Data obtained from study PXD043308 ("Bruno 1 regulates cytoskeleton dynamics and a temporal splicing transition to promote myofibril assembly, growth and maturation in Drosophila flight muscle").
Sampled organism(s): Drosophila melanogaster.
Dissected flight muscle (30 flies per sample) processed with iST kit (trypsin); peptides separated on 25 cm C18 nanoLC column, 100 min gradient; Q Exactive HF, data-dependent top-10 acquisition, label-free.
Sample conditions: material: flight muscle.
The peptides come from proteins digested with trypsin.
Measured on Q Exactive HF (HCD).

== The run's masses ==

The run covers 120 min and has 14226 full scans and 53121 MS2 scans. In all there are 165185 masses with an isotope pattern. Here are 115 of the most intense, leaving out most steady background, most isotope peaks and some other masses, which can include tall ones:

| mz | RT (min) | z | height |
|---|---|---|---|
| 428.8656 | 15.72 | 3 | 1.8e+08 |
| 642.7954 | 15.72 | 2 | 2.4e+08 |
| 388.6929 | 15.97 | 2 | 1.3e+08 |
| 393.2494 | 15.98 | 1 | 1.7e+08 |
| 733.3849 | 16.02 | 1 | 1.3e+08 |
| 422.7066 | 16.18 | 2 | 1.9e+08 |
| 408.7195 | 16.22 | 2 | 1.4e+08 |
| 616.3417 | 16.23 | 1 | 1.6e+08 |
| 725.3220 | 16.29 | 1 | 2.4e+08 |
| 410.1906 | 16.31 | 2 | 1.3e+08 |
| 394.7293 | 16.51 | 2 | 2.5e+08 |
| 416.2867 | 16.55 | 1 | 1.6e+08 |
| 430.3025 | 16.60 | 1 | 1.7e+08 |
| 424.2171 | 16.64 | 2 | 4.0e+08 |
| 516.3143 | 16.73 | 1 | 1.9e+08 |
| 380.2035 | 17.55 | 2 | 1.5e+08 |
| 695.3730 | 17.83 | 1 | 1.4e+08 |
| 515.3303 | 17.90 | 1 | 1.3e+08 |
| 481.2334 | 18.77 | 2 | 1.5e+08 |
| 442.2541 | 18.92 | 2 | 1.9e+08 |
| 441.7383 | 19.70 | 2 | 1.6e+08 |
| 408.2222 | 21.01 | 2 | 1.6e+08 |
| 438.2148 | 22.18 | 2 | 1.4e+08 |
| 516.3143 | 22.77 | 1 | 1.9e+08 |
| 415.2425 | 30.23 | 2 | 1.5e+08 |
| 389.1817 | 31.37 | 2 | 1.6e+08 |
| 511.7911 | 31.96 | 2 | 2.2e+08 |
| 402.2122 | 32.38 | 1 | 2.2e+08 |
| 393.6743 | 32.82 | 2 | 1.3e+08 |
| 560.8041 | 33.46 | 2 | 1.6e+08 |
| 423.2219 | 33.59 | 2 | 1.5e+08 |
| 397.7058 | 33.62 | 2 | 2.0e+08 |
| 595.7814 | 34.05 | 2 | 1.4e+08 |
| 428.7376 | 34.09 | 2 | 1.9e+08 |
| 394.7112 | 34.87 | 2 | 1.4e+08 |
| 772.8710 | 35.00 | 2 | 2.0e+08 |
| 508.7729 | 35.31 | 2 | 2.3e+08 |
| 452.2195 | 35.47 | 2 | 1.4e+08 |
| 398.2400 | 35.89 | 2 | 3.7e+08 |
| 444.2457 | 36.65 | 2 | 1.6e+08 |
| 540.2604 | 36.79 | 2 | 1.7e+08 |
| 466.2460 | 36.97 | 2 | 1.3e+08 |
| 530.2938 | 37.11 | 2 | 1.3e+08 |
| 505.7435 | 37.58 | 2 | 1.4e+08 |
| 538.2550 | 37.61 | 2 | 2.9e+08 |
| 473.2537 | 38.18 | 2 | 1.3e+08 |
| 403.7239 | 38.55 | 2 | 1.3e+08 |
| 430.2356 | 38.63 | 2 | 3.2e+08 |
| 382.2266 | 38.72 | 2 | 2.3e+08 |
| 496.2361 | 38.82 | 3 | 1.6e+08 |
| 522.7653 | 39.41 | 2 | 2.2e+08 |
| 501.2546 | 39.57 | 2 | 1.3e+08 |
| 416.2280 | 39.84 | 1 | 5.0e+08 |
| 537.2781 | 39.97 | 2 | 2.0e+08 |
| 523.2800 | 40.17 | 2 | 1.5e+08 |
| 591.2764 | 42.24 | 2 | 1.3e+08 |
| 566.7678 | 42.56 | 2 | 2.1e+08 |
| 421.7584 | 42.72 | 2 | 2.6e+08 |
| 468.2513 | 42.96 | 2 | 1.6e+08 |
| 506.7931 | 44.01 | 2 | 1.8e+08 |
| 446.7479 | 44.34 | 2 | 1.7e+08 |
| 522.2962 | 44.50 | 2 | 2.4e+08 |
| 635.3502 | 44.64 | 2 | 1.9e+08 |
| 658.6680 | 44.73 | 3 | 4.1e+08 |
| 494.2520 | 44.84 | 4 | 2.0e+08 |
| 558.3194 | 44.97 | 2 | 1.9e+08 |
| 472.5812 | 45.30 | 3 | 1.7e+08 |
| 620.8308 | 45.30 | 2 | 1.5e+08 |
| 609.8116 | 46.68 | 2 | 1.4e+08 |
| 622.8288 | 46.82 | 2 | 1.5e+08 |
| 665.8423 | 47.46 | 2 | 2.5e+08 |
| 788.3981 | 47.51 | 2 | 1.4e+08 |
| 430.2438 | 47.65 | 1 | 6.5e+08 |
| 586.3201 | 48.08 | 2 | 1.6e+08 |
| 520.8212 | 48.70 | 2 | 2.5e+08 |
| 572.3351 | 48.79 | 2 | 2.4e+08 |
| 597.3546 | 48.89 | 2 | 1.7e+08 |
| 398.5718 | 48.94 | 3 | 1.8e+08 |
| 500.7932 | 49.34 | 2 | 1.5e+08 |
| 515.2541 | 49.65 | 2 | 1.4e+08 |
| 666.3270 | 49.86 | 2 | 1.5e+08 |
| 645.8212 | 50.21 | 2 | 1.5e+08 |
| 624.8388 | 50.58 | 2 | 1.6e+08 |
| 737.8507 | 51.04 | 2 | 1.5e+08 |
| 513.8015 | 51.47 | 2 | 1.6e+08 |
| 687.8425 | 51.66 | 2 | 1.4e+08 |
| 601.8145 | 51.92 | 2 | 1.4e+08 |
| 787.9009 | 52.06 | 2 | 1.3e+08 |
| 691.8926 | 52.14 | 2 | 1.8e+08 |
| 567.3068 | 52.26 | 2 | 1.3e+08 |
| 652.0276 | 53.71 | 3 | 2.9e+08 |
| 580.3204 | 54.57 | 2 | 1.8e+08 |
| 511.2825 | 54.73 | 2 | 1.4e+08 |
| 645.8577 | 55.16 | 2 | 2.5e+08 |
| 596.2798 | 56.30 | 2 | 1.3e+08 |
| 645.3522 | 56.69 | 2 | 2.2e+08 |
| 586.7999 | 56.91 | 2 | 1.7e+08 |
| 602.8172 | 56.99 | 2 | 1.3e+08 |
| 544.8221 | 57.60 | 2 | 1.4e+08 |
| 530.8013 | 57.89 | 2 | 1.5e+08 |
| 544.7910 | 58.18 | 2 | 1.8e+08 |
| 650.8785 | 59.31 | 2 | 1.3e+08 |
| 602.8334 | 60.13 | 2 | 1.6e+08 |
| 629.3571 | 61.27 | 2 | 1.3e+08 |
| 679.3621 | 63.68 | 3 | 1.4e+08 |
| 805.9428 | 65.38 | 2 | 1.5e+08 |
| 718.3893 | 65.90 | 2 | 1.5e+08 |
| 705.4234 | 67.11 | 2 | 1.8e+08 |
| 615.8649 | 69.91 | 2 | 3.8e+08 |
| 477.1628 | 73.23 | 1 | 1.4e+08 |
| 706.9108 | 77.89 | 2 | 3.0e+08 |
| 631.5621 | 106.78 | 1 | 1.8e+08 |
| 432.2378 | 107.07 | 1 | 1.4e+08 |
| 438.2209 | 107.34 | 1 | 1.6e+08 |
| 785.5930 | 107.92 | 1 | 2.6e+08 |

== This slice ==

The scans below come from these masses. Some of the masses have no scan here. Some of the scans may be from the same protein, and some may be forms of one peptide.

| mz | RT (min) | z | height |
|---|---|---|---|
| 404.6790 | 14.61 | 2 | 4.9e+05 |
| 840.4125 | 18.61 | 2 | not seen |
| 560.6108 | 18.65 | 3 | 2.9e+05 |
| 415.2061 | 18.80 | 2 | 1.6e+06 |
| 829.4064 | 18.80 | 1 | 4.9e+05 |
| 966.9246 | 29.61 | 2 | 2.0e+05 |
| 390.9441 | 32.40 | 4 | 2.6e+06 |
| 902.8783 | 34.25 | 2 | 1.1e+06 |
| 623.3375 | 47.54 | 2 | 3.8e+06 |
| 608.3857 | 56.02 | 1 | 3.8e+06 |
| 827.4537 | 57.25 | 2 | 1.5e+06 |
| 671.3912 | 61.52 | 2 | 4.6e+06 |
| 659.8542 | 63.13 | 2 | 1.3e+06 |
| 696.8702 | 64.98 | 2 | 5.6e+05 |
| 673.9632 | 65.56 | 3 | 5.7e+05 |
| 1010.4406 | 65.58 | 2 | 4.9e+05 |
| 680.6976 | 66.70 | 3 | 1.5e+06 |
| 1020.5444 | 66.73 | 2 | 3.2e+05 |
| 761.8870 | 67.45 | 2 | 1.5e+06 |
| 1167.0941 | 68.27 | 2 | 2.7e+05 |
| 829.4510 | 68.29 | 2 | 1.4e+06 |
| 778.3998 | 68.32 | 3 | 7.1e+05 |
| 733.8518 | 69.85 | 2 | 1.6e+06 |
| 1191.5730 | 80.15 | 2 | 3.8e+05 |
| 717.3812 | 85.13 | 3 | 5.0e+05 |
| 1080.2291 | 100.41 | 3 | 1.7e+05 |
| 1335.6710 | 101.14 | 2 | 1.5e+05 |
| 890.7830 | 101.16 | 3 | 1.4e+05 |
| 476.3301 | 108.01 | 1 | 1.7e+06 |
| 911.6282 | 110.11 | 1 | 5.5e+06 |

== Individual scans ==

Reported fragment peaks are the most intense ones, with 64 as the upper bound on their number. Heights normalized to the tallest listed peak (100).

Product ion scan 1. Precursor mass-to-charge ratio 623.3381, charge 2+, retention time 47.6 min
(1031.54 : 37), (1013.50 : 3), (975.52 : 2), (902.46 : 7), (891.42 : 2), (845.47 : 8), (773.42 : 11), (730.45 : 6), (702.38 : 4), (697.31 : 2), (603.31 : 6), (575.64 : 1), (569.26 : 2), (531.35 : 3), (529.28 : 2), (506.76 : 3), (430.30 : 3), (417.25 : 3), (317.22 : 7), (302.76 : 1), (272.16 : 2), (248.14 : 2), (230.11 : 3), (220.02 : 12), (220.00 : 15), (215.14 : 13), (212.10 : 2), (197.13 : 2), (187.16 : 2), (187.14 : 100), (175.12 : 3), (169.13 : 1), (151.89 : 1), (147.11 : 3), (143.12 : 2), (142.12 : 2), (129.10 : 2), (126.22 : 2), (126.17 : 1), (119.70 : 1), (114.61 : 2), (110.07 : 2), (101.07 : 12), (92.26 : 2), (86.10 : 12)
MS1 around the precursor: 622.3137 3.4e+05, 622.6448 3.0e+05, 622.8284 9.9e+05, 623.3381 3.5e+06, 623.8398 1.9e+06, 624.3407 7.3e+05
ID: TIGEDAQTIGIK
Estimated probability: 99%
Assigned peaks:
m/z 147.11: y1
m/z 317.22: y3
m/z 430.30: y4
m/z 531.35: y5
m/z 730.45: y7
m/z 845.47: y8
m/z 1031.54: y10
m/z 215.14: b2
m/z 272.16: b3
m/z 129.10: y1-H2O
m/z 197.13: b2-H2O
m/z 569.26: b6-H2O
m/z 697.31: b7-H2O
m/z 187.14: a2
m/z 212.10: int(QT-H2O)
m/z 230.11: int(QT)
m/z 86.10: imm L/I
m/z 101.07: imm Q
Probable co-eluting peptide: LTQEAVADLER [z=2] - y1 175.12, y3 417.25, y5 603.31, y6 702.38, y7 773.42, y8 902.46

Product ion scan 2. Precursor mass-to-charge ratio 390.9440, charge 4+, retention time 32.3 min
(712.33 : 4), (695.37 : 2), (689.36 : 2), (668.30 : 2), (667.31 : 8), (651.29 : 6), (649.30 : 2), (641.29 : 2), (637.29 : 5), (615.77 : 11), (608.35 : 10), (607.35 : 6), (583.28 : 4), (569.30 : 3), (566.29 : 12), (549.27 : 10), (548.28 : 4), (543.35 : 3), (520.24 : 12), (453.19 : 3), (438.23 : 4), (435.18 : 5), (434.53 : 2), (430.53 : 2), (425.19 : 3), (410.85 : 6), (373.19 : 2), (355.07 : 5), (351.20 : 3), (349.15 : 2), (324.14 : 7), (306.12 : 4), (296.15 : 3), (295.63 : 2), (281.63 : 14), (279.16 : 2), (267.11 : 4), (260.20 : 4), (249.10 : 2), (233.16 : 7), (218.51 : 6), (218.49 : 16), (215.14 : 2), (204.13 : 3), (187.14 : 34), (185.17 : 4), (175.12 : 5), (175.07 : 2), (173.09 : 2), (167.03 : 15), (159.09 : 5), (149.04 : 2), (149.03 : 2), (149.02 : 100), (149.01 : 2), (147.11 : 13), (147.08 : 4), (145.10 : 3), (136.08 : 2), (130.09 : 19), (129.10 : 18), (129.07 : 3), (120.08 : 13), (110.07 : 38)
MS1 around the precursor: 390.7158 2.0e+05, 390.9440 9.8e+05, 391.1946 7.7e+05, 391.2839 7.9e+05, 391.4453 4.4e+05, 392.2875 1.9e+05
ID: HWEHEERPEAIK
Estimated probability: 99%
Assigned peaks:
m/z 147.11: y1
m/z 260.20: y2
m/z 324.14: b2
m/z 453.19: b3
m/z 295.63: b4²⁺
m/z 615.77: b9²⁺
m/z 410.85: b9³⁺
m/z 651.29: b10²⁺
m/z 434.53: b10³⁺
m/z 129.10: y1-H2O
m/z 130.09: y1-NH3
m/z 435.18: b3-H2O
m/z 296.15: a2
m/z 425.19: a3
m/z 110.07: imm H
m/z 159.09: imm W

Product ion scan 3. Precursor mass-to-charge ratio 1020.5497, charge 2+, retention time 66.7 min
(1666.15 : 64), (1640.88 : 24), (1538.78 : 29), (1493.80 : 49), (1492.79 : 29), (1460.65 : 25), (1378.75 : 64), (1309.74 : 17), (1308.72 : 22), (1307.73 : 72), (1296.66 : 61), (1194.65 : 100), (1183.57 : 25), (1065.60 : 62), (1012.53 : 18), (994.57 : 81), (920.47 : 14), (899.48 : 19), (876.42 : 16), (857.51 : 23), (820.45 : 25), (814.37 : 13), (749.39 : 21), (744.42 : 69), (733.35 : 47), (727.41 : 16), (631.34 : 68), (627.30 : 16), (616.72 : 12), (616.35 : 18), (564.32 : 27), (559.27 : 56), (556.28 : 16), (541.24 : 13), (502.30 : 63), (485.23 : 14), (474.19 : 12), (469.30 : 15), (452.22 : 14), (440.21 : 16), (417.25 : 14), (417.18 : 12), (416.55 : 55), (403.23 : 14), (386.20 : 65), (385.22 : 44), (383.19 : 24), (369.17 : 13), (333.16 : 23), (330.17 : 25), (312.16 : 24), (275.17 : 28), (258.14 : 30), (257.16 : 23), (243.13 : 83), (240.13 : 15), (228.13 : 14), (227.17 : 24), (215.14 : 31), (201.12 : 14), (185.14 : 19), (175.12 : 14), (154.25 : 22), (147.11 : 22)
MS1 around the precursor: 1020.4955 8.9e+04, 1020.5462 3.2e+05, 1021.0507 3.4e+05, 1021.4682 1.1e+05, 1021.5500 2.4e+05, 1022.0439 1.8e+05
ID: LESAFNALEAHIIEVQQK
Estimated probability: 90%
Assigned peaks:
m/z 147.11: y1
m/z 275.17: y2
m/z 403.23: y3
m/z 502.30: y4
m/z 631.34: y5
m/z 744.42: y6
m/z 857.51: y7
m/z 994.57: y8
m/z 1065.60: y9
m/z 1194.65: y10
m/z 1307.73: y11
m/z 1378.75: y12
m/z 1492.79: y13
m/z 820.45: y14²⁺
m/z 899.48: y16²⁺
m/z 243.13: b2
m/z 330.17: b3
m/z 733.35: b7
m/z 1183.57: b11
m/z 1296.66: b12
m/z 1538.78: b14
m/z 257.16: y2-H2O
m/z 258.14: y2-NH3
m/z 385.22: y3-H2O
m/z 386.20: y3-NH3
m/z 312.16: b3-H2O
m/z 383.19: b4-H2O
m/z 215.14: a2
m/z 227.17: int(II)
m/z 228.13: int(VQ)
m/z 333.16: int(AFN)
m/z 485.23: int(EVQQ)
m/z 1493.80: y13 M+1

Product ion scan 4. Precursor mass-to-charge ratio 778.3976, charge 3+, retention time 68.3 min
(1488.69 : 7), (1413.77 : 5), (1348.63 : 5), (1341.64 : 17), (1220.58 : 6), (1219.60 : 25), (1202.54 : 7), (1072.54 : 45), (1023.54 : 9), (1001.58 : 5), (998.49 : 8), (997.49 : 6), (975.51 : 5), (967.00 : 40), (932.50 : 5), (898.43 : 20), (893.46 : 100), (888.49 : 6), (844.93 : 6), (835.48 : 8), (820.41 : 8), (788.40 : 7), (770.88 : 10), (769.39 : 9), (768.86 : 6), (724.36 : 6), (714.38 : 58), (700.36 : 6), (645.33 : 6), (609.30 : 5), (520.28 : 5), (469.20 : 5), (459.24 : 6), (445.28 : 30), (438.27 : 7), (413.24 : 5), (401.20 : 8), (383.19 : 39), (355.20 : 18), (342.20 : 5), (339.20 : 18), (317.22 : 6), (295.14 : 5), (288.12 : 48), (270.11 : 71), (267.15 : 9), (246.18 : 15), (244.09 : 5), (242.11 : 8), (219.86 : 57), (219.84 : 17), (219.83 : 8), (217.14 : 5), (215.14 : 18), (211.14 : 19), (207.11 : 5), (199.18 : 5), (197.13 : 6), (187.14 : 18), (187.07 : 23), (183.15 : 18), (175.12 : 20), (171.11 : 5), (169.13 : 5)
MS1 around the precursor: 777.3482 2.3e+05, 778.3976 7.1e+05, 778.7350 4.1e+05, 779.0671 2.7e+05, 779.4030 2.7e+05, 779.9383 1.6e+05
ID: DATLFPLQVSFERDPGDGAAVK
Estimated probability: 99%
Assigned peaks:
m/z 246.18: y2
m/z 317.22: y3
m/z 445.28: y5
m/z 714.38: y8
m/z 1348.63: y13
m/z 724.36: y14²⁺
m/z 788.40: y15²⁺
m/z 844.93: y16²⁺
m/z 893.46: y17²⁺
m/z 967.00: y18²⁺
m/z 1023.54: y19²⁺
m/z 187.07: b2
m/z 288.12: b3
m/z 401.20: b4
m/z 645.33: b6
m/z 270.11: b3-H2O
m/z 383.19: b4-H2O
m/z 171.11: int(AV)
m/z 183.15: int(PL-CO)
m/z 187.14: int(TL-CO)
m/z 197.13: int(TL-H2O)
m/z 211.14: int(PL)
m/z 215.14: int(TL)
m/z 244.09: int(DGA)
m/z 339.20: int(PLQ)
m/z 438.27: int(PLQV)

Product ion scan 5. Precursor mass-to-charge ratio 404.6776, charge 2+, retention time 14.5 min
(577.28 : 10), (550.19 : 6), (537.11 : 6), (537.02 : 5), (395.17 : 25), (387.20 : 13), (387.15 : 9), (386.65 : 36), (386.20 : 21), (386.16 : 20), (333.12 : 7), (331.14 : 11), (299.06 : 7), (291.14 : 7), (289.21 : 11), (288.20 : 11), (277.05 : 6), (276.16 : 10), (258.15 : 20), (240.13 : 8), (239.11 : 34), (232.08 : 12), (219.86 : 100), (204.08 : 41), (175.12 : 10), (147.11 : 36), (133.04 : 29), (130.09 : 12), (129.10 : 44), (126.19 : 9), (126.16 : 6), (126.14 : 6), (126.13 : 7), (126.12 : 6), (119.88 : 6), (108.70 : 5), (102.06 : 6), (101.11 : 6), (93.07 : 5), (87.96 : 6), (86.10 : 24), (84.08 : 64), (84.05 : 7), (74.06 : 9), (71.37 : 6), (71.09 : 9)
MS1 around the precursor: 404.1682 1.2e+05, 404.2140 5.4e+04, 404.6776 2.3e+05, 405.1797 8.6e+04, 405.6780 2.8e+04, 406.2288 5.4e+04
ID: C(cam)ATAEEK
Estimated probability: 65%
Assigned peaks:
m/z 147.11: y1
m/z 276.16: y2
m/z 577.28: y5
m/z 232.08: b2
m/z 333.12: b3
m/z 129.10: y1-H2O
m/z 130.09: y1-NH3
m/z 258.15: y2-H2O
m/z 133.04: a1
m/z 204.08: a2
m/z 74.06: imm T
m/z 84.05: imm E-H2O
m/z 84.08: imm K-NH3
m/z 101.11: imm K
m/z 102.06: imm E

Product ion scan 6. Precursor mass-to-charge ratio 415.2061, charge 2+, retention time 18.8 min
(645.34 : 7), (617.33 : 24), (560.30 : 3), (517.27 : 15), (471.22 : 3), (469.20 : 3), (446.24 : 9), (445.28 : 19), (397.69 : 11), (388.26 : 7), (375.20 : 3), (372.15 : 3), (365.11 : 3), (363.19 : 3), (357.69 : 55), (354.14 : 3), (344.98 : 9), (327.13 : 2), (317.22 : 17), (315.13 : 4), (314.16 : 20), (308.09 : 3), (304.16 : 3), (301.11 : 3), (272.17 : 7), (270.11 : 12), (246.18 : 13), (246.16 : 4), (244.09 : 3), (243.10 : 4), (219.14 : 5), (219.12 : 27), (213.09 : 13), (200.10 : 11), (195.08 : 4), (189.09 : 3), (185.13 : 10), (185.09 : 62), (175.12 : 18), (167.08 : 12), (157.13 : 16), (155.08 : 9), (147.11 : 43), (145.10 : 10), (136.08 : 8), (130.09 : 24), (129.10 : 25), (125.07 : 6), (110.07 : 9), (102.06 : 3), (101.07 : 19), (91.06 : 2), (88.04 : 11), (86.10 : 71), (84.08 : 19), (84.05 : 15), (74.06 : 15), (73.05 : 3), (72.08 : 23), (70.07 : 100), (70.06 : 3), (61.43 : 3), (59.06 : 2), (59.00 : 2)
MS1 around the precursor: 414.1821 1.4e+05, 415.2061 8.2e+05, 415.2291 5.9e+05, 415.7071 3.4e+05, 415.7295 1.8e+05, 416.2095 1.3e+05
Relative to scan 4, this peptide measures about 1503.77 Da lighter. The peaks in common include that scan's y2, y3 and y5.
ID: DPGDGAAVK
Estimated probability: 99%
Assigned peaks:
m/z 147.11: y1
m/z 246.18: y2
m/z 317.22: y3
m/z 388.26: y4
m/z 445.28: y5
m/z 560.30: y6
m/z 617.33: y7
m/z 357.69: y8²⁺
m/z 213.09: b2
m/z 270.11: b3
m/z 129.10: y1-H2O
m/z 130.09: y1-NH3
m/z 195.08: b2-H2O
m/z 88.04: a1
m/z 185.09: a2
m/z 155.08: int(PG)
m/z 200.10: int(GAA)
m/z 244.09: int(DGA)
m/z 301.11: int(GDGA)
m/z 315.13: int(DGAA)
m/z 327.13: int(PGDG)
m/z 469.20: int(PGDGAA)
m/z 70.07: imm P
m/z 72.08: imm V
m/z 84.08: imm K-NH3
Probable co-eluting peptide: LAQAAAER [z=2] - y1 175.12, b2 185.13, y2 304.16, y3 375.20, y4 446.24, y5 517.27, y6 645.34

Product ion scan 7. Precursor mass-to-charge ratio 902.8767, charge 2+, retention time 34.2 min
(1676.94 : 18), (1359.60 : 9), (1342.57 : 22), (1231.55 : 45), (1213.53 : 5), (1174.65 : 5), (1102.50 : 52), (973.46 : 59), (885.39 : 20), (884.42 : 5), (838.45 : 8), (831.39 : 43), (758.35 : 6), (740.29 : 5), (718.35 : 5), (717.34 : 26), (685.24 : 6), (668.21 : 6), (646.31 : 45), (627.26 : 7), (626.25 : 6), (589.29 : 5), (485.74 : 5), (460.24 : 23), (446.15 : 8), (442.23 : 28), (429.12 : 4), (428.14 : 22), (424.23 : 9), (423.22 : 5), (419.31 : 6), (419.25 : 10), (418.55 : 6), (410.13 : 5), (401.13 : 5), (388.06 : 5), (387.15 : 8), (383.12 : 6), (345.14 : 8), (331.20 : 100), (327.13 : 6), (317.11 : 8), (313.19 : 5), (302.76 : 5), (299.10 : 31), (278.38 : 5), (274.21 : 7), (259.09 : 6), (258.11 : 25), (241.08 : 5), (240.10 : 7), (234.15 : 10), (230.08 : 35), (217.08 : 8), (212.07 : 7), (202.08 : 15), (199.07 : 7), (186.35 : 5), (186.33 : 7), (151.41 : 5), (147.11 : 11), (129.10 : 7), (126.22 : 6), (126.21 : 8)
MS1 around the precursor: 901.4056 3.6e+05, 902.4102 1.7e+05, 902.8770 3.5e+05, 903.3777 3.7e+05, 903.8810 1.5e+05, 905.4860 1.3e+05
ID: DNSEQEEAANAGEEPSK
Estimated probability: 99%
Assigned peaks:
m/z 147.11: y1
m/z 234.15: y2
m/z 331.20: y3
m/z 460.24: y4
m/z 589.29: y5
m/z 646.31: y6
m/z 717.34: y7
m/z 831.39: y8
m/z 973.46: y10
m/z 1102.50: y11
m/z 1231.55: y12
m/z 1359.60: y13
m/z 230.08: b2
m/z 317.11: b3
m/z 446.15: b4
m/z 129.10: y1-H2O
m/z 313.19: y3-H2O
m/z 442.23: y4-H2O
m/z 884.42: y9-H2O
m/z 885.39: y9-NH3
m/z 1213.53: y12-H2O
m/z 1342.57: y13-NH3
m/z 212.07: b2-H2O
m/z 299.10: b3-H2O
m/z 428.14: b4-H2O
m/z 685.24: b6-H2O
m/z 202.08: a2
m/z 199.07: int(SE-H2O)
m/z 217.08: int(SE)
m/z 240.10: int(EQ-H2O)
m/z 241.08: int(EE-H2O)
m/z 258.11: int(EQ)
m/z 259.09: int(EE)
m/z 327.13: int(SEQ-H2O)
m/z 345.14: int(SEQ)
m/z 387.15: int(EQE)

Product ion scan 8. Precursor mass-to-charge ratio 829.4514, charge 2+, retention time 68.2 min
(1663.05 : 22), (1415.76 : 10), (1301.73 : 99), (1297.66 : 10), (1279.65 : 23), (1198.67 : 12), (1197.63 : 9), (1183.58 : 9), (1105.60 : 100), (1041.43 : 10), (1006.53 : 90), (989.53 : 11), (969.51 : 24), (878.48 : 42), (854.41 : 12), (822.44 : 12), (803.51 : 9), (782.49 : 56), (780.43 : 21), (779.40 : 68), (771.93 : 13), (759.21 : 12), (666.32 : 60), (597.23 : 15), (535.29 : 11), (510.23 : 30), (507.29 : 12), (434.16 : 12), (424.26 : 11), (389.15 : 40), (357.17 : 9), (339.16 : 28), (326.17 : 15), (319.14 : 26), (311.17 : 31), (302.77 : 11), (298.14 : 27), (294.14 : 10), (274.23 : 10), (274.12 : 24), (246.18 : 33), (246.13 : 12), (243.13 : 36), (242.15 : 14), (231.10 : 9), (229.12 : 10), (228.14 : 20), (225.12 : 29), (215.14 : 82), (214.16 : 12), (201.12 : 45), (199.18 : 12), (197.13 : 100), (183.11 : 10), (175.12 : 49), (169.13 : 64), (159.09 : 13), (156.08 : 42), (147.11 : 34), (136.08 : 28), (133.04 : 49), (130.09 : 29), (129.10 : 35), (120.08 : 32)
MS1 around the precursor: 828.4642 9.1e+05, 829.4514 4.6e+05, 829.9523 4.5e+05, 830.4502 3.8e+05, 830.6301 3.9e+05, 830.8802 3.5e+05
ID: EINPVVQVLGVGYDR
Estimated probability: 99%
Assigned peaks:
m/z 175.12: y1
m/z 510.23: y4
m/z 666.32: y6
m/z 779.40: y7
m/z 878.48: y8
m/z 1006.53: y9
m/z 1105.60: y10
m/z 1301.73: y12
m/z 1415.76: y13
m/z 243.13: b2
m/z 357.17: b3
m/z 780.43: b7
m/z 225.12: b2-H2O
m/z 339.16: b3-H2O
m/z 535.29: b5-H2O
m/z 215.14: a2
m/z 169.13: int(PV-CO)
m/z 197.13: int(PV)
m/z 228.14: int(IN)
m/z 311.17: int(NPV)
m/z 424.26: int(INPV)
m/z 136.08: imm Y

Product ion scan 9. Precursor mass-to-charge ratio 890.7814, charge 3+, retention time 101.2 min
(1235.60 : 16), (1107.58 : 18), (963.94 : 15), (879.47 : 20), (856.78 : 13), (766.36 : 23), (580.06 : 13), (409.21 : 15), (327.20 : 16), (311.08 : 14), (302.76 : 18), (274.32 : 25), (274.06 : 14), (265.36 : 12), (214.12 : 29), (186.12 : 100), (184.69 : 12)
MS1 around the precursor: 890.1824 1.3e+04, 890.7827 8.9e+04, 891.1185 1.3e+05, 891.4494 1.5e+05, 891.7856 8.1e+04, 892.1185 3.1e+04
ID: NVLSANTEFFAQIENLIEDIDFK
Estimated probability: 60%
Assigned peaks:
m/z 409.21: y3
m/z 766.36: y6
m/z 1235.60: y10
m/z 214.12: b2
m/z 327.20: b3
m/z 186.12: a2

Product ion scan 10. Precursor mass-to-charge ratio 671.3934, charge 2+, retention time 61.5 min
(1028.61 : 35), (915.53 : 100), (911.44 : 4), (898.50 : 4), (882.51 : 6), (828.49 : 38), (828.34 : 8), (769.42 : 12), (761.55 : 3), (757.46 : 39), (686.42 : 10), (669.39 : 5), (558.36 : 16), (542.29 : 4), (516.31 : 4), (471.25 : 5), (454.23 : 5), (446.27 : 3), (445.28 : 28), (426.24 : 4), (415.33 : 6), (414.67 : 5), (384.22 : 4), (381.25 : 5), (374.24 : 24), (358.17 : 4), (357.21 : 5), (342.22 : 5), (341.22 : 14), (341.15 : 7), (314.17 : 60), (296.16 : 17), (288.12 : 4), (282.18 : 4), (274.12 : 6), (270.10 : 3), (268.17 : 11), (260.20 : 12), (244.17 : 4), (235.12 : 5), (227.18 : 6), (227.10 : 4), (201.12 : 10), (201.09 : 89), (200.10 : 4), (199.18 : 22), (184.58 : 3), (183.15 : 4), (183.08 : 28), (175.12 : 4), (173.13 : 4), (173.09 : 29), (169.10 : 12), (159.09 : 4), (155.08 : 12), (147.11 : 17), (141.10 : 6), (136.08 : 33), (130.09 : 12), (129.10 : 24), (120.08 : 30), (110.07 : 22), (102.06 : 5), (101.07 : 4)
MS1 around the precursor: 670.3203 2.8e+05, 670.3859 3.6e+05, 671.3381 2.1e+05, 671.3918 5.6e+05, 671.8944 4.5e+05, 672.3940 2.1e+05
ID: EALLSAAQLANLK
Estimated probability: 99%
Assigned peaks:
m/z 147.11: y1
m/z 260.20: y2
m/z 374.24: y3
m/z 445.28: y4
m/z 558.36: y5
m/z 686.42: y6
m/z 757.46: y7
m/z 828.49: y8
m/z 915.53: y9
m/z 1028.61: y10
m/z 201.09: b2
m/z 314.17: b3
m/z 129.10: y1-H2O
m/z 130.09: y1-NH3
m/z 357.21: y3-NH3
m/z 669.39: y6-NH3
m/z 898.50: y9-NH3
m/z 183.08: b2-H2O
m/z 296.16: b3-H2O
m/z 102.06: a1
m/z 173.09: a2
m/z 173.13: int(LS-CO)
m/z 199.18: int(LL-CO)
m/z 200.10: int(AQ)
m/z 201.12: int(LS)
m/z 227.18: int(LL)
m/z 358.17: int(SAAQ)
m/z 101.07: imm Q

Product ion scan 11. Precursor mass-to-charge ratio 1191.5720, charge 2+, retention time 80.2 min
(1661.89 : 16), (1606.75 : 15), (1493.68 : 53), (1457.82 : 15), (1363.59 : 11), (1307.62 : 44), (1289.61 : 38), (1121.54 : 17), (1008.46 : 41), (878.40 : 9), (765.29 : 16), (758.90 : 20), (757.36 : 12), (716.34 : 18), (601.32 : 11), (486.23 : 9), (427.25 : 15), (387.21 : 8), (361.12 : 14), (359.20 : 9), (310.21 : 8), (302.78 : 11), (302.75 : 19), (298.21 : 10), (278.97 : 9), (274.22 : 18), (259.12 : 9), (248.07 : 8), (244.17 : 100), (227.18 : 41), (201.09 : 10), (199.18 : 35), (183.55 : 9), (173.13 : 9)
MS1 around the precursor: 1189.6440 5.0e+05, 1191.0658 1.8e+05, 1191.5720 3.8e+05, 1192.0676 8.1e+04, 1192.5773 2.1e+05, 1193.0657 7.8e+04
ID: LLAEC(cam)STLGEWLYEDLEDPK with an M+1 precursor
Estimated probability: 99%
Assigned peaks:
m/z 244.17: y2
m/z 359.20: y3
m/z 601.32: y5
m/z 716.34: y6
m/z 1008.46: y8
m/z 1121.54: y9
m/z 1307.62: y10
m/z 1493.68: y12
m/z 1606.75: y13
m/z 227.18: b2
m/z 298.21: b3
m/z 427.25: b4
m/z 1289.61: y10-H2O
m/z 757.36: b7-H2O
m/z 199.18: a2
m/z 201.09: int(AE)
m/z 361.12: int(AEC(cam))

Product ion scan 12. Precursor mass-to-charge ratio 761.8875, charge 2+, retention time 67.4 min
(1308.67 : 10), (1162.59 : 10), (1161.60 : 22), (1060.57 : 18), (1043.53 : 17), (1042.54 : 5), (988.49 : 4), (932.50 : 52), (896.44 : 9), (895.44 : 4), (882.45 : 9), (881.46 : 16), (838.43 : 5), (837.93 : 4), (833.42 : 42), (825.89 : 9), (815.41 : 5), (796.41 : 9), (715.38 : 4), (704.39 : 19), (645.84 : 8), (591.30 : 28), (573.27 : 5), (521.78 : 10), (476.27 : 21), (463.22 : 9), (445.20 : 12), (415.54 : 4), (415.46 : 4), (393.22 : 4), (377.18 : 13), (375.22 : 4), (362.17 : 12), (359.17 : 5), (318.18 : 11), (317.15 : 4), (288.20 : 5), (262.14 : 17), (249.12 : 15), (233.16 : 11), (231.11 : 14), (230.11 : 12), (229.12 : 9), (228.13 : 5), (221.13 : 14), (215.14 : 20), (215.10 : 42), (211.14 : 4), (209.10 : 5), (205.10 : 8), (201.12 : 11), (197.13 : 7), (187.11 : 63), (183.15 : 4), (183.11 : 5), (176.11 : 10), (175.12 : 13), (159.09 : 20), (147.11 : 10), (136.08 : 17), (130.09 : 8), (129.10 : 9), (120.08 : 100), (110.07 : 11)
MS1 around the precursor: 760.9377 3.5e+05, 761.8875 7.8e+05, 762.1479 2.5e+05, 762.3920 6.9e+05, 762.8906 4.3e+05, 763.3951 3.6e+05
ID: DVFTQVEIDTLDK
Estimated probability: 99%
Assigned peaks:
m/z 147.11: y1
m/z 262.14: y2
m/z 375.22: y3
m/z 476.27: y4
m/z 591.30: y5
m/z 704.39: y6
m/z 833.42: y7
m/z 932.50: y8
m/z 1161.60: y10
m/z 1308.67: y11
m/z 215.10: b2
m/z 362.17: b3
m/z 463.22: b4
m/z 129.10: y1-H2O
m/z 130.09: y1-NH3
m/z 815.41: y7-H2O
m/z 1042.54: y9-H2O
m/z 1043.53: y9-NH3
m/z 521.78: y9-H2O²⁺
m/z 645.84: y11-H2O²⁺
m/z 573.27: b5-H2O
m/z 187.11: a2
m/z 197.13: int(TL-H2O)
m/z 201.12: int(VE-CO)
m/z 215.14: int(TL)
m/z 221.13: int(FT-CO)
m/z 228.13: int(QV)
m/z 229.12: int(VE)
m/z 230.11: int(TQ)
m/z 231.11: int(FT-H2O)
m/z 249.12: int(FT)
m/z 377.18: int(FTQ)
m/z 120.08: imm F

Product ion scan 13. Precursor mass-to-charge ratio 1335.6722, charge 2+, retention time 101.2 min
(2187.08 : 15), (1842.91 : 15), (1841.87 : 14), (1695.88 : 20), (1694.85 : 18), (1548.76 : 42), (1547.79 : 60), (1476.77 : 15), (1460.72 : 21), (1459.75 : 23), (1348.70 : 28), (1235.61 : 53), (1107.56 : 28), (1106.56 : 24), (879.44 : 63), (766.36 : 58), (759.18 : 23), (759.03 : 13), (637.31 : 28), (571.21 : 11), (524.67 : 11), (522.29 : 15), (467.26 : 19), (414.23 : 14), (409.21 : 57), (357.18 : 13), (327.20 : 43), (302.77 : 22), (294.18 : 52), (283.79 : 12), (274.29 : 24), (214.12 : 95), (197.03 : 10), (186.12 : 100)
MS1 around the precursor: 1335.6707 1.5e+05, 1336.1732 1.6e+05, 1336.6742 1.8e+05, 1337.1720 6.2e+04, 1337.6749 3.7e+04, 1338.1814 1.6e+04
ID: NVLSANTEFFAQIENLIEDIDFK
Estimated probability: 99%
Assigned peaks:
m/z 294.18: y2
m/z 409.21: y3
m/z 522.29: y4
m/z 637.31: y5
m/z 766.36: y6
m/z 879.44: y7
m/z 1106.56: y9
m/z 1235.61: y10
m/z 1348.70: y11
m/z 1476.77: y12
m/z 1547.79: y13
m/z 1694.85: y14
m/z 214.12: b2
m/z 327.20: b3
m/z 414.23: b4
m/z 1459.75: y12-NH3
m/z 467.26: b5-H2O
m/z 186.12: a2
m/z 357.18: int(IEN)
m/z 1107.56: y9 M+1

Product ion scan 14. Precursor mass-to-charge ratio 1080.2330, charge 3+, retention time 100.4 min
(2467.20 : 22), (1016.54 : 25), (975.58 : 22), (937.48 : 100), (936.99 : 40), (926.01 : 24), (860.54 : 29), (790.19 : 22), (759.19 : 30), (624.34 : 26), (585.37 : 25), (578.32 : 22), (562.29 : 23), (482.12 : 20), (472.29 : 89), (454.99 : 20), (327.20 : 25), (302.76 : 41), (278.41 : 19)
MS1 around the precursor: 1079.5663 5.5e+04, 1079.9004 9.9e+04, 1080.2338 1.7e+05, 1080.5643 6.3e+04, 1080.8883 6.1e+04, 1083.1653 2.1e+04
ID: NVLSANTEFFAQIENLIEDIDFKLPVTR with an M+2 precursor
Estimated probability: 30%
Other possibilities: NVLSANTEFFAQIEN(deam)LIEDIDFKLPVTR with an M+1 precursor, 15%; NVLSAN(deam)TEFFAQIENLIEDIDFKLPVTR with an M+1 precursor, 10%
Assigned peaks, assuming the first:
m/z 472.29: y4
m/z 585.37: y5
m/z 860.54: y7
m/z 975.58: y8
m/z 327.20: b3

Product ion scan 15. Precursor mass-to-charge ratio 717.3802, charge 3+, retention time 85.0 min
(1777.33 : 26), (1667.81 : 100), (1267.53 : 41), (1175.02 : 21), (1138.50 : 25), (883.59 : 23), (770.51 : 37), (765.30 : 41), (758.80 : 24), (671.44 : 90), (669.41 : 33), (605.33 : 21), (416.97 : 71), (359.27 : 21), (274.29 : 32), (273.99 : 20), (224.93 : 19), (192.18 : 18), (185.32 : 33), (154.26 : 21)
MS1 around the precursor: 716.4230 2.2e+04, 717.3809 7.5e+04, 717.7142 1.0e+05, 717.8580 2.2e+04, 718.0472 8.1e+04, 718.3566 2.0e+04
ID: KSDTDEFSVEELVAQLLVK
Estimated probability: 90%
Assigned peaks:
m/z 359.27: y3
m/z 671.44: y6
m/z 770.51: y7
m/z 883.59: y8
m/z 1138.50: b10
m/z 1267.53: b11

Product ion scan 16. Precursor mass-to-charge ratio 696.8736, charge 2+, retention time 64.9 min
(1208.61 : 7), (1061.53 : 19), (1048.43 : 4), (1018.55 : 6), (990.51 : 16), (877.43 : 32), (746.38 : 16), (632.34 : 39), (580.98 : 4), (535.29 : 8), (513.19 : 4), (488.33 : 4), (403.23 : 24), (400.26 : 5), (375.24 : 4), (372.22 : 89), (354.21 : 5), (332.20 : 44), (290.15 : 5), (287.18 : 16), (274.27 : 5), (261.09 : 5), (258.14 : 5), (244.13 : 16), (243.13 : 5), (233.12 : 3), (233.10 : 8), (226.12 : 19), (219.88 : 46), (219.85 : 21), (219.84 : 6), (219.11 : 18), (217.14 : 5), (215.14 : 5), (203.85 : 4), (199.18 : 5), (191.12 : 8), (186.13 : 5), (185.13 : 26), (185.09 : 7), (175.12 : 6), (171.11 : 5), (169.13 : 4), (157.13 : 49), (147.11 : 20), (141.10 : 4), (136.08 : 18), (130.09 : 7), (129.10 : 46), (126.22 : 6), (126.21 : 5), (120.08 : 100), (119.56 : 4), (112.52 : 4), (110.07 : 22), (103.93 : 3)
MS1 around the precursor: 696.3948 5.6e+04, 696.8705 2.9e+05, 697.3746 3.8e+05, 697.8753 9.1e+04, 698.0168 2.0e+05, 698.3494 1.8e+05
ID: ALFALMNPYPQK
Estimated probability: 99%
Assigned peaks:
m/z 147.11: y1
m/z 372.22: y3
m/z 535.29: y4
m/z 632.34: y5
m/z 746.38: y6
m/z 877.43: y7
m/z 990.51: y8
m/z 1061.53: y9
m/z 1208.61: y10
m/z 185.13: b2
m/z 332.20: b3
m/z 403.23: b4
m/z 129.10: y1-H2O
m/z 130.09: y1-NH3
m/z 258.14: y2-NH3
m/z 354.21: y3-H2O
m/z 157.13: a2
m/z 375.24: a4
m/z 191.12: int(FA-CO)
m/z 219.11: int(FA)
m/z 226.12: int(PQ)
m/z 120.08: imm F
m/z 136.08: imm Y

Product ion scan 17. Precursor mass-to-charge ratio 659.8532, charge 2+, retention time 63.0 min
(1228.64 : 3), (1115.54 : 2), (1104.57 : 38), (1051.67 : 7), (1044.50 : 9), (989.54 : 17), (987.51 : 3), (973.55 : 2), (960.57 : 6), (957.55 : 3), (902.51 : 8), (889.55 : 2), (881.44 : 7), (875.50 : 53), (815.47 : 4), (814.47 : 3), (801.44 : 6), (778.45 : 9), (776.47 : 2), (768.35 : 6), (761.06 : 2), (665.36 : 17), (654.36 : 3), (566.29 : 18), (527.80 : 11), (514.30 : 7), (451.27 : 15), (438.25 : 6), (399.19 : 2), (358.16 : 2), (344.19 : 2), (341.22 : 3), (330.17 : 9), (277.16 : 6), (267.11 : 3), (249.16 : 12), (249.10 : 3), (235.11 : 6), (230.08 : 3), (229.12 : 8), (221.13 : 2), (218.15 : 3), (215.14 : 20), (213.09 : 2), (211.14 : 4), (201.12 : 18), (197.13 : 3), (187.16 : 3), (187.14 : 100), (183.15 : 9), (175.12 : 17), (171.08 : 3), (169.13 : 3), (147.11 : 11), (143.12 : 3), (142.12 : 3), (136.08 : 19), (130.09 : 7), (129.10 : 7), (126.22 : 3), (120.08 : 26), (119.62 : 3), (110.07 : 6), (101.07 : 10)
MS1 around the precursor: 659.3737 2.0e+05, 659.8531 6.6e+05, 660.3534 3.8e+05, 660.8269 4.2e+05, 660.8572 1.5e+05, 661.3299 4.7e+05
ID: TIDNPIVDLYR
Estimated probability: 99%
Assigned peaks:
m/z 175.12: y1
m/z 451.27: y3
m/z 566.29: y4
m/z 665.36: y5
m/z 778.45: y6
m/z 875.50: y7
m/z 438.25: y7²⁺
m/z 989.54: y8
m/z 1104.57: y9
m/z 215.14: b2
m/z 330.17: b3
m/z 197.13: b2-H2O
m/z 187.14: a2
m/z 183.15: int(PI-CO)
m/z 201.12: int(ID-CO)
m/z 211.14: int(PI)
m/z 229.12: int(ID)
m/z 230.08: int(DN)
m/z 249.16: int(LY-CO)
m/z 277.16: int(LY)
m/z 136.08: imm Y

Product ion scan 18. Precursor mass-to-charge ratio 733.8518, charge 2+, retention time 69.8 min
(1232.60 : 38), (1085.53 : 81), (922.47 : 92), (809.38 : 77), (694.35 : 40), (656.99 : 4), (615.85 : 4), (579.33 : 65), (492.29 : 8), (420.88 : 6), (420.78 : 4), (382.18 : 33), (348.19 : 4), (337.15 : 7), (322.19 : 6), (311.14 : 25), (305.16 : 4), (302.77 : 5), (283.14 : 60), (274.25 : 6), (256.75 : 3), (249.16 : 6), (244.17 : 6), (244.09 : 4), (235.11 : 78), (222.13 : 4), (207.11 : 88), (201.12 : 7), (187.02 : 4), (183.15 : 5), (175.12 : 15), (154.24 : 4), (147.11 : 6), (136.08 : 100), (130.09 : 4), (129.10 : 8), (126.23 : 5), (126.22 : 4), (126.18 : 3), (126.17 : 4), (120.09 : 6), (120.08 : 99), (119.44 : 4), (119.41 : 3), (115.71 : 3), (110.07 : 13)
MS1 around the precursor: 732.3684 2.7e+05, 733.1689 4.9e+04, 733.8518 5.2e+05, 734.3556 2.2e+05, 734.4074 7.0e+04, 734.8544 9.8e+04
ID: AYFYLDDSGIFR
Estimated probability: 99%
Assigned peaks:
m/z 175.12: y1
m/z 322.19: y2
m/z 492.29: y4
m/z 579.33: y5
m/z 694.35: y6
m/z 809.38: y7
m/z 922.47: y8
m/z 1085.53: y9
m/z 1232.60: y10
m/z 235.11: b2
m/z 382.18: b3
m/z 305.16: y2-NH3
m/z 207.11: a2
m/z 283.14: int(YF-CO)
m/z 311.14: int(YF)
m/z 120.08: imm F
m/z 136.08: imm Y

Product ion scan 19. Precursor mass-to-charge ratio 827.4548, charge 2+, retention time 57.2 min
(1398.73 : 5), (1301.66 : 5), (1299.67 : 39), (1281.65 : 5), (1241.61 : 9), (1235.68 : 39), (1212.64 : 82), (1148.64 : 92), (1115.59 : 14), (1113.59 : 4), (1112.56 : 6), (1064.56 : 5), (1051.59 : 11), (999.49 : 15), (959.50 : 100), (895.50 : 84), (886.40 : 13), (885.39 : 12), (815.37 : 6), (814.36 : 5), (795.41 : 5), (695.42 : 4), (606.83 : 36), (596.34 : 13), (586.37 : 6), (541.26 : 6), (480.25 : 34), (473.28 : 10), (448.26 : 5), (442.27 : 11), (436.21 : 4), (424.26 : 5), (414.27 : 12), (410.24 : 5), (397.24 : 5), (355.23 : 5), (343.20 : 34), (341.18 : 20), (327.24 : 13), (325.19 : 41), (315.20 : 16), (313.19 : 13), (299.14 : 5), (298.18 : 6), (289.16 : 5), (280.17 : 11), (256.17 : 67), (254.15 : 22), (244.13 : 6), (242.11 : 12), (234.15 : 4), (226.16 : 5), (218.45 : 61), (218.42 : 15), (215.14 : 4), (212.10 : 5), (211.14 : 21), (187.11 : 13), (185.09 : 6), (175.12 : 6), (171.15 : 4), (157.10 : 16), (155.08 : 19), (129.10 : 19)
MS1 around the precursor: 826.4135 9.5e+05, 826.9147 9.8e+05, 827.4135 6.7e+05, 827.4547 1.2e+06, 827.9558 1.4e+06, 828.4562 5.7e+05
ID: VGVVSPGVPM(ox)EIALNR
Estimated probability: 99%
Assigned peaks:
m/z 175.12: y1
m/z 289.16: y2
m/z 473.28: y4
m/z 586.37: y5
m/z 959.50: y8
m/z 480.25: y8²⁺
m/z 1115.59: y10
m/z 1212.64: y11
m/z 606.83: y11²⁺
m/z 1299.67: y12
m/z 1398.73: y13
m/z 157.10: b2
m/z 256.17: b3
m/z 355.23: b4
m/z 442.27: b5
m/z 596.34: b7
m/z 695.42: b8
m/z 895.50: y8-CH4SO
m/z 448.26: y8-CH4SO²⁺
m/z 1051.59: y10-CH4SO
m/z 1148.64: y11-CH4SO
m/z 1235.68: y12-CH4SO
m/z 1281.65: y12-H2O
m/z 424.26: b5-H2O
m/z 129.10: a2
m/z 327.24: a4
m/z 414.27: a5
m/z 155.08: int(PG)
m/z 187.11: int(VS)
m/z 242.11: int(SPG)
m/z 254.15: int(PGV)
m/z 341.18: int(VSPG)
m/z 343.20: int(GVVS)
Probable co-eluting peptide: SPNLEILAGGTYSDSK [z=2] - b2 185.09, y2 234.15, b3 299.14, y4 436.21, b5 541.26, y8 814.36, y9 885.39

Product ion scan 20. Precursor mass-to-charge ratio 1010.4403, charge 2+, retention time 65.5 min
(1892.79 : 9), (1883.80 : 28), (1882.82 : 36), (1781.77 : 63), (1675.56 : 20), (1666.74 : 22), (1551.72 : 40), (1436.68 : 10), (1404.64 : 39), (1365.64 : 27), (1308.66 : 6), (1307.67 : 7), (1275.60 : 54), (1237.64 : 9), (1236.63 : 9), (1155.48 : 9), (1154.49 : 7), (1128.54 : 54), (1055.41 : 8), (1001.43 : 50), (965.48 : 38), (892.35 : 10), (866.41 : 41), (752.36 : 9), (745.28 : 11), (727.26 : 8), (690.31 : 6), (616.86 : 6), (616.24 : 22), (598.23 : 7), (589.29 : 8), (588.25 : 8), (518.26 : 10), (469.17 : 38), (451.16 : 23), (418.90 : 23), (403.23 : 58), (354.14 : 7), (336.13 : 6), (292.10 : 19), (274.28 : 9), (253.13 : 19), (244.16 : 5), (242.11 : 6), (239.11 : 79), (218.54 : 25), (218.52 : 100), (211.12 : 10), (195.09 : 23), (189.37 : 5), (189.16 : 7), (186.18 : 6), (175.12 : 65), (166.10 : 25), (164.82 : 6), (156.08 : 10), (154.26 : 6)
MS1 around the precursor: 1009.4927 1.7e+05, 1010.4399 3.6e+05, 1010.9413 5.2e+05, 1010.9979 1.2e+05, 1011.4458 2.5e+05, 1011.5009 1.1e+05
ID: HTDDFEFYVNYADLDR
Estimated probability: 99%
Assigned peaks:
m/z 175.12: y1
m/z 403.23: y3
m/z 518.26: y4
m/z 589.29: y5
m/z 752.36: y6
m/z 866.41: y7
m/z 965.48: y8
m/z 1128.54: y9
m/z 1275.60: y10
m/z 1404.64: y11
m/z 1551.72: y12
m/z 1666.74: y13
m/z 1781.77: y14
m/z 1882.82: y15
m/z 239.11: b2
m/z 354.14: b3
m/z 469.17: b4
m/z 616.24: b5
m/z 745.28: b6
m/z 892.35: b7
m/z 1055.41: b8
m/z 1154.49: b9
m/z 336.13: b3-H2O
m/z 451.16: b4-H2O
m/z 598.23: b5-H2O
m/z 727.26: b6-H2O
m/z 211.12: a2
m/z 1001.43: parent-H2O²⁺

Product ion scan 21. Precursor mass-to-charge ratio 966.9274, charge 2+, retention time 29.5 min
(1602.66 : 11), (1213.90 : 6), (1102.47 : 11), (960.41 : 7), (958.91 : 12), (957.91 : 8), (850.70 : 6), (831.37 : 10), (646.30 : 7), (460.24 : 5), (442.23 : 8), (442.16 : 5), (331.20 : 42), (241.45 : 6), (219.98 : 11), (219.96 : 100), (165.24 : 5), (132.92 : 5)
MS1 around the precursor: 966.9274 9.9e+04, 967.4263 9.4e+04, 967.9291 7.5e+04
Against scan 7, this peptide measures about 128.10 Da heavier. The peaks in common include that scan's y3, y4, y6 and y8.
ID: KDNSEQEEAANAGEEPSK
Estimated probability: 90%
Assigned peaks:
m/z 331.20: y3
m/z 460.24: y4
m/z 646.30: y6
m/z 831.37: y8
m/z 960.41: b8
m/z 1102.47: b10
m/z 1602.66: b15
m/z 442.23: y4-H2O
m/z 957.91: parent-H2O²⁺

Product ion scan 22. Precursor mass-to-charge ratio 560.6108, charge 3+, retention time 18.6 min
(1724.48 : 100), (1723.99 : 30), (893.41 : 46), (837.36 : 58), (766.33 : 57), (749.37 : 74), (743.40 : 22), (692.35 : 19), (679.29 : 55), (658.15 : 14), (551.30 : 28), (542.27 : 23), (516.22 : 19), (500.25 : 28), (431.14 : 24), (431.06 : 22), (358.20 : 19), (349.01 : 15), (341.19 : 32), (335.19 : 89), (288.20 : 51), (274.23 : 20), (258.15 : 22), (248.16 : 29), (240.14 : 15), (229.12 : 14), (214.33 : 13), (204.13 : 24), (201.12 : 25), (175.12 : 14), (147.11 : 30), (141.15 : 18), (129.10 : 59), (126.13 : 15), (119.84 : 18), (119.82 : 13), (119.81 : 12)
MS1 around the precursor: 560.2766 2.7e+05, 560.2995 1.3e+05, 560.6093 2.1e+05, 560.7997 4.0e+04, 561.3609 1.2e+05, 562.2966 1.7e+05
ID: KKEEEVVASGSGDDTK with an M+1 precursor
Estimated probability: 99%
Assigned peaks:
m/z 147.11: y1
m/z 248.16: y2
m/z 679.29: y7
m/z 766.33: y8
m/z 837.36: y9
m/z 129.10: b2²⁺
m/z 258.15: b4²⁺
m/z 743.40: b6

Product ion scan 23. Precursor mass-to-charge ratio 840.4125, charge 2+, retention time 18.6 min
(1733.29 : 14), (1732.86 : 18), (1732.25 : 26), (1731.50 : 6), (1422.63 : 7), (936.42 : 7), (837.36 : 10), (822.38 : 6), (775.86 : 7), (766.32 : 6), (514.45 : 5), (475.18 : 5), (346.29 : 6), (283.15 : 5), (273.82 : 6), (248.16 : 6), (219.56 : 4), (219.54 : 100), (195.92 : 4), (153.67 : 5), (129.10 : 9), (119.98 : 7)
ID: KKEEEVVASGSGDDTK with an M+1 precursor
Estimated probability: 90%
Assigned peaks:
m/z 248.16: y2
m/z 766.32: y8
m/z 837.36: y9
m/z 936.42: y10
m/z 1422.63: y14
m/z 775.86: y15²⁺
m/z 129.10: y1-H2O

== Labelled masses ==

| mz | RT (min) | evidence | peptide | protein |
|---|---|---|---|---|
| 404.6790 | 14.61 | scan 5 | C(cam)ATAEEK (uncertain) | Grp170, if the peptide is right |
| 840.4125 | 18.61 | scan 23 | KKEEEVVASGSGDDTK with an M+1 precursor | Grp170 |
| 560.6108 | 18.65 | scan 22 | KKEEEVVASGSGDDTK with an M+1 precursor | Grp170 |
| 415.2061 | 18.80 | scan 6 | DPGDGAAVK | Grp170 |
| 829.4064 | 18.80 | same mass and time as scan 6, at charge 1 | DPGDGAAVK | Grp170 |
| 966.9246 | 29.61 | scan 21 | KDNSEQEEAANAGEEPSK | Grp170 |
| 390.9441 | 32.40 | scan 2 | HWEHEERPEAIK | Grp170 |
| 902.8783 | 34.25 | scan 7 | DNSEQEEAANAGEEPSK | Grp170 |
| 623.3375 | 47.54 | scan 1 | TIGEDAQTIGIK | Grp170 |
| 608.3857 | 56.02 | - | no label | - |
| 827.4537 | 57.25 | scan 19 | VGVVSPGVPM(ox)EIALNR | Grp170 |
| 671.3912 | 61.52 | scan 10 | EALLSAAQLANLK | Grp170 |
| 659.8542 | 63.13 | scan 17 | TIDNPIVDLYR | Grp170 |
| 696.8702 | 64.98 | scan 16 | ALFALMNPYPQK | Grp170 |
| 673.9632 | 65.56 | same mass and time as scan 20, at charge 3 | HTDDFEFYVNYADLDR | Grp170 |
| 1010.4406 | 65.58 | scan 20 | HTDDFEFYVNYADLDR | Grp170 |
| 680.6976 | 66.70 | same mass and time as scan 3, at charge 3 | LESAFNALEAHIIEVQQK | Grp170 |
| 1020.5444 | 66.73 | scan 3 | LESAFNALEAHIIEVQQK | Grp170 |
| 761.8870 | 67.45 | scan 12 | DVFTQVEIDTLDK | Grp170 |
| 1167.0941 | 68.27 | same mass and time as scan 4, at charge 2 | DATLFPLQVSFERDPGDGAAVK | Grp170 |
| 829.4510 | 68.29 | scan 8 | EINPVVQVLGVGYDR | Grp170 |
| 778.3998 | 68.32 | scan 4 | DATLFPLQVSFERDPGDGAAVK | Grp170 |
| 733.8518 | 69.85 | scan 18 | AYFYLDDSGIFR | Grp170 |
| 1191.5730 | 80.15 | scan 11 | LLAEC(cam)STLGEWLYEDLEDPK with an M+1 precursor | Grp170 |
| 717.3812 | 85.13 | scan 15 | KSDTDEFSVEELVAQLLVK | Grp170 |
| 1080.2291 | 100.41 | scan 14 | NVLSANTEFFAQIENLIEDIDFKLPVTR with an M+2 precursor (only a guess) | Grp170, if the peptide is right |
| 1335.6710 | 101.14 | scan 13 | NVLSANTEFFAQIENLIEDIDFK | Grp170 |
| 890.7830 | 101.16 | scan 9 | NVLSANTEFFAQIENLIEDIDFK (uncertain) | Grp170, if the peptide is right |
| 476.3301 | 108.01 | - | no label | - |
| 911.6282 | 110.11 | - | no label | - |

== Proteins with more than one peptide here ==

- Scans 1, 2, 3, 4, 6, 7, 8, 10, 11, 12, 13, 15, 16, 17, 18, 19, 20, 21, 22 and 23: 19 peptides of Hypoxia up-regulated protein 1 (Grp170, O46067). These scans cover residues 34-49, 67-78, 94-104, 125-143, 173-185, 242-256, 304-326, 424-445, 450-461, 469-484, 525-536, 578-595, 674-691, 709-728, 750-761, 789-801 and 867-882 of its 923 residues. Scans 5, 9 and 14 may belong here too.